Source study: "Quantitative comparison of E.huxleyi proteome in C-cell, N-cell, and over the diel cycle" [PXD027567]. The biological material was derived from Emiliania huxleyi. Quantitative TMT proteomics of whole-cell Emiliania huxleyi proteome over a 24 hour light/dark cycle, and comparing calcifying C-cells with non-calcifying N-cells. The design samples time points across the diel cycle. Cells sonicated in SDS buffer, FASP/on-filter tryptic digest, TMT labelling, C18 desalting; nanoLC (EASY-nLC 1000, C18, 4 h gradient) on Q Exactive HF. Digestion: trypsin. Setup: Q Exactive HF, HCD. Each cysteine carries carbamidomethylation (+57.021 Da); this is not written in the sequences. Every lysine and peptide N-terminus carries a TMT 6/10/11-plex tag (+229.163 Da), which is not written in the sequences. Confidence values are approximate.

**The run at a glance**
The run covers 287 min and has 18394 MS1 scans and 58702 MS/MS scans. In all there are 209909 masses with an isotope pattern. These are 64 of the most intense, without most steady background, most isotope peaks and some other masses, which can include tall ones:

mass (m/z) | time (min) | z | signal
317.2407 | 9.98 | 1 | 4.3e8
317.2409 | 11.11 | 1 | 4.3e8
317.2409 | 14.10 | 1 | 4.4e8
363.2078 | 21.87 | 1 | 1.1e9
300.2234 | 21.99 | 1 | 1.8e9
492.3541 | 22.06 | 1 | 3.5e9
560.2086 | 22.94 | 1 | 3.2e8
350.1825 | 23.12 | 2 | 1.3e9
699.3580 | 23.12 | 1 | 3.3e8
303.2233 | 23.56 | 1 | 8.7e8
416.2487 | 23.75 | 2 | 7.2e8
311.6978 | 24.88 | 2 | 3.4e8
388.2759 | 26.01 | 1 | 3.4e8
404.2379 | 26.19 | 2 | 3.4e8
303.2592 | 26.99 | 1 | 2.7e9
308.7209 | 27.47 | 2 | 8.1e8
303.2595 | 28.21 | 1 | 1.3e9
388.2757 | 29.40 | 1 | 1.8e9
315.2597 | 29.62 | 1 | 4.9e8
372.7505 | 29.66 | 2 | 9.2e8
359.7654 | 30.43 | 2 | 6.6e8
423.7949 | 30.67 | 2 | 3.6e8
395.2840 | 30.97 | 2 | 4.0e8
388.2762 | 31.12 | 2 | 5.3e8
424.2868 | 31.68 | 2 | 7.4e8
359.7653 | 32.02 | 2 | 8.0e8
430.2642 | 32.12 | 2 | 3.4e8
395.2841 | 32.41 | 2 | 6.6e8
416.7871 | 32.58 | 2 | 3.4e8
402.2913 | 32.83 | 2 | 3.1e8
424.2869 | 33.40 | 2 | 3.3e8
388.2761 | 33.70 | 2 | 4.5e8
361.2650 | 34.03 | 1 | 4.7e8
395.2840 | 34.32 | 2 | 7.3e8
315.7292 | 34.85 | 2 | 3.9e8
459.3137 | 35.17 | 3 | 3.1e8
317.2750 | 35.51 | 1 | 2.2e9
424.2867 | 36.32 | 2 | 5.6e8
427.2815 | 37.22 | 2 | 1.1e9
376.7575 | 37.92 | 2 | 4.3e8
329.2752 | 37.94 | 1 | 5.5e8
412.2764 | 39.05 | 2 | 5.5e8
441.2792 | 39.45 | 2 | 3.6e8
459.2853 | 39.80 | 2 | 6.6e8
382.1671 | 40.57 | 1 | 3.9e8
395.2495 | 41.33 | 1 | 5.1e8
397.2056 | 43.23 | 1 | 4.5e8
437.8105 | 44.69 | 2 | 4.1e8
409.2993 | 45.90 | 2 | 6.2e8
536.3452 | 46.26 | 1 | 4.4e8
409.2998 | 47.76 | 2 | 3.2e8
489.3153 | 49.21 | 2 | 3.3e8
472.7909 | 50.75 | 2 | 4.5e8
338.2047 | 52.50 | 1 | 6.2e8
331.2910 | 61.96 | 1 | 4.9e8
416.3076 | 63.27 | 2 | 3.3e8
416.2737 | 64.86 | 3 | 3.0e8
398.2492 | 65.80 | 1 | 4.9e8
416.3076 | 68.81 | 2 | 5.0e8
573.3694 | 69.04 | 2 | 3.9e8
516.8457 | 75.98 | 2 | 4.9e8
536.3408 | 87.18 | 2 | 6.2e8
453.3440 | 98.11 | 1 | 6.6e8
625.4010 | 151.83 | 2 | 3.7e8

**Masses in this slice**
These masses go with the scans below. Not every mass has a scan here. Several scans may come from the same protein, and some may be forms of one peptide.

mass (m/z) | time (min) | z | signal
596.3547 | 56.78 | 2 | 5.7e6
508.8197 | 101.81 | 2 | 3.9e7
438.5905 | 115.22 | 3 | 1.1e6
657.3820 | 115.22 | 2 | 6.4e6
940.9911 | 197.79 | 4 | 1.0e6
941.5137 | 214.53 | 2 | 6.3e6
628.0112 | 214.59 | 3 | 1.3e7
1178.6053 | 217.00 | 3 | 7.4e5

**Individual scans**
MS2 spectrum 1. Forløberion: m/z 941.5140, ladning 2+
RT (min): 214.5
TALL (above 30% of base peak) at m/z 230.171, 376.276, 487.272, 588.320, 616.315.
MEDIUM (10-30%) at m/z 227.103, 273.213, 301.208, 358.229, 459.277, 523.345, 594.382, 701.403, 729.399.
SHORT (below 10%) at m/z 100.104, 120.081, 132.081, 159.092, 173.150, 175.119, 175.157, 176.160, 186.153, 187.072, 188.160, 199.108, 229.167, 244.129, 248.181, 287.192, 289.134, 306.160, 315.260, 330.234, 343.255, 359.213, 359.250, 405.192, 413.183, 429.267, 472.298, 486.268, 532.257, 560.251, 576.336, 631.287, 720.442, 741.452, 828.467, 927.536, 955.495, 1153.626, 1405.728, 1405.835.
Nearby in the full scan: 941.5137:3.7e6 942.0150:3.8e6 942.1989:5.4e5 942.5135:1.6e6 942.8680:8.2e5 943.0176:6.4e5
Ion assignments:
120.081 immonium F
159.092 immonium W
187.072 internal GE
199.108 internal PE-CO
227.103 internal PE
230.171 cleaved tag
273.213 a1
301.208 b1
330.234 a2
358.229 b2
359.250 y1-NH3
376.276 y1
405.192 internal WFA
413.183 internal PEW
459.277 a3
487.272 b3
523.345 y2
560.251 internal PEWF
588.320 a4
594.382 y3
616.315 b4
631.287 internal PEWFA
701.403 a5
729.399 b5
741.452 y4
927.536 y5
955.495 b7
1153.626 y7
Shortlist:
1. AGEEIPEWFAFK, 0.99
From: sulfate adenylyltransferase (EMIHUDRAFT_415495, R1DAZ7)

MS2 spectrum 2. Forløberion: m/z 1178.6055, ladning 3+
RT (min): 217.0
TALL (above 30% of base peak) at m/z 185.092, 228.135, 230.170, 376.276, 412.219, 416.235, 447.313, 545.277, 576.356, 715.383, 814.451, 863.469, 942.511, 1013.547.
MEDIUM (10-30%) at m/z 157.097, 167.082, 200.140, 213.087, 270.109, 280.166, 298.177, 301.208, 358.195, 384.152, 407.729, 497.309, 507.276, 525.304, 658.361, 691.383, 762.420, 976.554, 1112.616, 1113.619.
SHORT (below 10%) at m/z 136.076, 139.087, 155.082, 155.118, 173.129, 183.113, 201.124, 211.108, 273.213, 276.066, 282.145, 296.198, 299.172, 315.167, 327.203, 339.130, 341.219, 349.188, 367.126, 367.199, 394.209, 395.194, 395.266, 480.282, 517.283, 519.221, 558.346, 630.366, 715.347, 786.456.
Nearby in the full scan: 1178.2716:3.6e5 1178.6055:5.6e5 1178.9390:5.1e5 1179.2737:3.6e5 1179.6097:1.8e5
Ion assignments:
136.076 immonium Y
157.097 internal GV
167.082 internal PS-H2O
173.129 internal SL-CO
183.113 internal SL-H2O
185.092 internal PS
200.140 internal VQ-CO
201.124 internal SL
213.087 internal DP
228.135 internal VQ
230.170 cleaved tag
270.109 internal PDG
273.213 a1
276.066 internal CD
280.166 y3-NH3(2+)
298.177 internal PSL
299.172 internal VQA
301.208 b1
315.167 internal SLN
327.203 internal NLV
341.219 internal LNL
376.276 y1
384.152 internal PDGN
412.219 internal PSLN
416.235 b2
447.313 y2
517.283 a3
525.304 internal PSLNL
545.277 b3
558.346 y3-H2O
576.356 y3
630.366 a4
658.361 b4
691.383 y4
715.383 b5
762.420 y5
786.456 a6
814.451 b6
863.469 y6
942.511 b7
976.554 y7
1013.547 b8
1112.616 b9
1113.619 b9 M+1
Shortlist:
1. ADELGVQAVPSLNLVCDPDGNYITADEAK selected as M+1, 0.98
From: sulfate adenylyltransferase (EMIHUDRAFT_415495, R1DAZ7)

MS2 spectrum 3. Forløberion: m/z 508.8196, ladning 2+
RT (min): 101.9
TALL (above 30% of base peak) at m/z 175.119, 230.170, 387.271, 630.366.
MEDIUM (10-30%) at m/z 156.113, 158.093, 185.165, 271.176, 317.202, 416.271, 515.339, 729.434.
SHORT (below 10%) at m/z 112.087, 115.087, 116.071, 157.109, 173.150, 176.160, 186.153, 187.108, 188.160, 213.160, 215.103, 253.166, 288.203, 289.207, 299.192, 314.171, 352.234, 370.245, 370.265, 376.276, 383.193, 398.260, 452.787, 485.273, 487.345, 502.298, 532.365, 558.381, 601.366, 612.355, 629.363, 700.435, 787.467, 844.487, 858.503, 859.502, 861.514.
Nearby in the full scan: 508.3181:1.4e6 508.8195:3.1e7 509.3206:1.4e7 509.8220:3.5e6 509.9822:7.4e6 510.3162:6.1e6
Ion assignments:
112.087 immonium R-NH3
157.109 y1-H2O
158.093 y1-NH3
175.119 y1
185.165 internal VL-CO
187.108 internal VD-CO
213.160 internal VL
215.103 internal VD
230.170 cleaved tag
271.176 y2-NH3
288.203 y2
289.207 a1
314.171 internal VVD
317.202 b1
370.245 y3-NH3
387.271 y3
398.260 b2-H2O
416.271 b2
485.273 y4-NH3
487.345 a3
502.298 y4
515.339 b3
601.366 y5
612.355 b4-H2O
630.366 b4
700.435 y6
729.434 b5
Shortlist:
1. SVVDVLR, 0.98
From: sulfate adenylyltransferase (EMIHUDRAFT_415495, R1DAZ7)

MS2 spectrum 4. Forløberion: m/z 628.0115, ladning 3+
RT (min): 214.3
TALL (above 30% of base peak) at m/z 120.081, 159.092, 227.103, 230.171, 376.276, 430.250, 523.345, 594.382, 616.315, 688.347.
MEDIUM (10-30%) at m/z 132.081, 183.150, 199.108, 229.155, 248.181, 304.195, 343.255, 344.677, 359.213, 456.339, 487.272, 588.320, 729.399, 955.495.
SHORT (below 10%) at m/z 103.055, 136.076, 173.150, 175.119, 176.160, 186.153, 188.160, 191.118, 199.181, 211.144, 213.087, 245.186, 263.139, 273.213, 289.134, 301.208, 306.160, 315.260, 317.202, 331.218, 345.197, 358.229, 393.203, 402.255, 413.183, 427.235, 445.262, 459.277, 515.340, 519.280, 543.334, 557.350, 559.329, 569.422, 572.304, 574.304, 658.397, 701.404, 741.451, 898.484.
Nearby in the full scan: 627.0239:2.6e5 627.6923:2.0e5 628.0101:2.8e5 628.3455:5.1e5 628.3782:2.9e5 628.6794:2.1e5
Same neutral mass as scan 1, in a different charge state and at about the same time. Shared peaks include scan 1's b3, b4, b5, b7, y1, y2, y3 and y4.
Ion assignments:
120.081 immonium F
159.092 immonium W
183.150 internal IP-CO
199.108 internal PE-CO
211.144 internal IP
227.103 internal PE
230.171 cleaved tag
273.213 a1
301.208 b1
358.229 b2
376.276 y1
413.183 internal PEW
459.277 a3
487.272 b3
523.345 y2
588.320 a4
594.382 y3
616.315 b4
701.404 a5
729.399 b5
741.451 y4
955.495 b7
Shortlist:
1. AGEEIPEWFAFK, 0.99
From: sulfate adenylyltransferase (EMIHUDRAFT_415495, R1DAZ7)

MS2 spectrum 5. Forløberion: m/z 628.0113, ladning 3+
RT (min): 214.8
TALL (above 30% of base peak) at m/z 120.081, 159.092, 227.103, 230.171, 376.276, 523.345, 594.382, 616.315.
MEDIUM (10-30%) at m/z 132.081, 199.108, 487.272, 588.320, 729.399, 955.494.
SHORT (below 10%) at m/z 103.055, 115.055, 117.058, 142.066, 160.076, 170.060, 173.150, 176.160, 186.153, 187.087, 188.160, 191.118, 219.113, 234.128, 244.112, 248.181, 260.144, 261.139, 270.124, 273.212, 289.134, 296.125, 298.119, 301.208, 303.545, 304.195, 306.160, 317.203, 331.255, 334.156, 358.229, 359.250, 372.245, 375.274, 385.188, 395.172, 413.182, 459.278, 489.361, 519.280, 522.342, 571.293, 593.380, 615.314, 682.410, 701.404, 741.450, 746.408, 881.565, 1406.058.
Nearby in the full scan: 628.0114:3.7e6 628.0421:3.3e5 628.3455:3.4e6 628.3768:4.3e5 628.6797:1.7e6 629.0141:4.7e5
The same precursor as scan 4. The peaks in common include that scan's b3, b4, b5, b7, y1, y2, y3 and y4.
Ion assignments:
120.081 immonium F
159.092 immonium W
191.118 internal FA-CO
199.108 internal PE-CO
219.113 internal FA
227.103 internal PE
230.171 cleaved tag
273.212 a1
301.208 b1
306.160 internal WF-CO
334.156 internal WF
358.229 b2
359.250 y1-NH3
376.276 y1
395.172 internal PEW-H2O
413.182 internal PEW
459.278 a3
487.272 b3
523.345 y2
588.320 a4
594.382 y3
616.315 b4
701.404 a5
729.399 b5
741.450 y4
955.494 b7
Shortlist:
1. AGEEIPEWFAFK, 0.99
From: sulfate adenylyltransferase (EMIHUDRAFT_415495, R1DAZ7)

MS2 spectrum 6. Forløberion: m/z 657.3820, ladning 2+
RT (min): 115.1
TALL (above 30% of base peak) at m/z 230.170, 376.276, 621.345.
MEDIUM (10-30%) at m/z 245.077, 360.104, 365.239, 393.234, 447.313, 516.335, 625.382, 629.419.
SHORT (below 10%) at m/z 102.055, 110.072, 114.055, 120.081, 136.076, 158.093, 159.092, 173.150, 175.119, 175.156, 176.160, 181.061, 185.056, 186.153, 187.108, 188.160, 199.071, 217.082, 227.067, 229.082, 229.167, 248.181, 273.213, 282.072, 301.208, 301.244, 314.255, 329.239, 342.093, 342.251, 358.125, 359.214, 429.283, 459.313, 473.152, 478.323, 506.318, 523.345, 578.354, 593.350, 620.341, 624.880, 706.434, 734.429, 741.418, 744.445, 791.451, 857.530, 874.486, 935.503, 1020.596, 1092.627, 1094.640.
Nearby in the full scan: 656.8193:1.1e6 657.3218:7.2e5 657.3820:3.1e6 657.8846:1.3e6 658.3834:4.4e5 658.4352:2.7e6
Ion assignments:
136.076 immonium Y
230.170 cleaved tag
365.239 a1
376.276 y1
393.234 b1
459.313 y2-CH4SO
478.323 a2
506.318 b2
516.335 y3-CH4SO
593.350 a3
621.345 b3
625.382 p-CH4SO(2+)
629.419 y4-CH4SO
706.434 a4
734.429 b4
744.445 y5-CH4SO
791.451 b5
857.530 y6-CH4SO
874.486 b6-CH4SO
Shortlist:
1. YIDIGM(+15.99)K, 0.99
From: Nodulation protein E (EMIHUDRAFT_461962, R1D916)

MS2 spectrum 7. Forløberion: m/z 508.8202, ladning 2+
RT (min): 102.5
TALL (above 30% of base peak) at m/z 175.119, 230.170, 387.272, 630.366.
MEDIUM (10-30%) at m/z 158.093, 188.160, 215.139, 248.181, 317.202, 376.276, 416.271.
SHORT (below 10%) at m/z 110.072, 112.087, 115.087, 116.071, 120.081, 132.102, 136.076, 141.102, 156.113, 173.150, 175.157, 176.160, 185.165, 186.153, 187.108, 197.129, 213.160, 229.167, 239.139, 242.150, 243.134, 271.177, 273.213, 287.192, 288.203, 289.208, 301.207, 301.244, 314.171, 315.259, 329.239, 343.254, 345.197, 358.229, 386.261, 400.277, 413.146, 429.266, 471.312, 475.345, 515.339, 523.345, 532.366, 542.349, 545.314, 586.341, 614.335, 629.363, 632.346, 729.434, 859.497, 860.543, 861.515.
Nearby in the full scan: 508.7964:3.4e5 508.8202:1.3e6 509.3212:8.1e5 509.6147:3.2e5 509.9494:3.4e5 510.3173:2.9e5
The same precursor as scan 3. Shared peaks include scan 3's b1, b2, b3, b4, b5, y1, y2 and y3.
Ion assignments:
112.087 immonium R-NH3
158.093 y1-NH3
175.119 y1
230.170 cleaved tag
271.177 y2-NH3
288.203 y2
289.208 a1
314.171 internal VVD
317.202 b1
387.272 y3
416.271 b2
515.339 b3
630.366 b4
729.434 b5
Shortlist:
1. SVVDVLR, 0.98
From: sulfate adenylyltransferase (EMIHUDRAFT_415495, R1DAZ7)

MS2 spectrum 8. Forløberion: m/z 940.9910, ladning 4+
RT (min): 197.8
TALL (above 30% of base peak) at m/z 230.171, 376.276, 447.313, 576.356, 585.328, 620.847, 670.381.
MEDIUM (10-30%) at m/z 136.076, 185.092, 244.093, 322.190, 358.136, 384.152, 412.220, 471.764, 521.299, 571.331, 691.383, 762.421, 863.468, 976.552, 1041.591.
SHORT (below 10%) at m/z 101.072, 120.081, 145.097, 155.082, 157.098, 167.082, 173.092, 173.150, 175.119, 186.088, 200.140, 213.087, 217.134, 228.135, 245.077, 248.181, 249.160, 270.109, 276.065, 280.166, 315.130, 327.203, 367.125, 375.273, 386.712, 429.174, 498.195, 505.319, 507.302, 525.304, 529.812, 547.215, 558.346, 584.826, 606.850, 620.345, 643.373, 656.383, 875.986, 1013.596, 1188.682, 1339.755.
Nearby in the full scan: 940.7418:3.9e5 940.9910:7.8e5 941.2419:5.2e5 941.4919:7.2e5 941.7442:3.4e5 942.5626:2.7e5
Ion assignments:
101.072 immonium Q
136.076 immonium Y
145.097 internal TA-CO
155.082 internal TA-H2O
157.098 internal GV
167.082 internal PS-H2O
173.092 internal TA
185.092 internal PS
200.140 internal VQ-CO
213.087 internal DP
228.135 internal VQ
230.171 cleaved tag
245.077 internal DE
270.109 internal PDG
276.065 internal CD
280.166 y3-NH3(2+)
322.190 b4(2+)
327.203 internal NLV
376.276 y1
384.152 internal PDGN
386.712 b5(2+)
412.220 internal PSLN
447.313 y2
471.764 b7(2+)
521.299 b8(2+)
525.304 internal PSLNL
547.215 internal PDGNY
558.346 y3-H2O
576.356 y3
585.328 b9(2+)
620.847 b10(2+)
643.373 b4
670.381 b11(2+)
691.383 y4
762.421 y5
863.468 y6
875.986 b15(2+)
976.552 y7
1013.596 a8
1041.591 b8
1339.755 b11
Shortlist:
1. ARADELGVQAVPSLNLVCDPDGNYITADEAK selected as M+1, 0.98
From: sulfate adenylyltransferase (EMIHUDRAFT_415495, R1DAZ7)

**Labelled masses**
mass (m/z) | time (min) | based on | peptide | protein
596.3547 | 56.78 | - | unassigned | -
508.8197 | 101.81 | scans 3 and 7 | SVVDVLR | sulfate adenylyltransferase (R1DAZ7)
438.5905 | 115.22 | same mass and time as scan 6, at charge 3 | YIDIGM(+15.99)K | Nodulation protein E (R1D916)
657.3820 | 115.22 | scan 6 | YIDIGM(+15.99)K | Nodulation protein E (R1D916)
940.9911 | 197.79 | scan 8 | ARADELGVQAVPSLNLVCDPDGNYITADEAK selected as M+1 | sulfate adenylyltransferase (R1DAZ7)
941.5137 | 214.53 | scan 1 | AGEEIPEWFAFK | sulfate adenylyltransferase (R1DAZ7)
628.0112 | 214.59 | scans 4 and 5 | AGEEIPEWFAFK | sulfate adenylyltransferase (R1DAZ7)
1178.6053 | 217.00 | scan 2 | ADELGVQAVPSLNLVCDPDGNYITADEAK selected as M+1 | sulfate adenylyltransferase (R1DAZ7)

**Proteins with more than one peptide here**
- Scans 1, 2, 3, 4, 5, 7 and 8: 4 peptides of sulfate adenylyltransferase (EMIHUDRAFT_415495, R1DAZ7). These scans cover residues 340-370 and 390-408 of its 412 residues.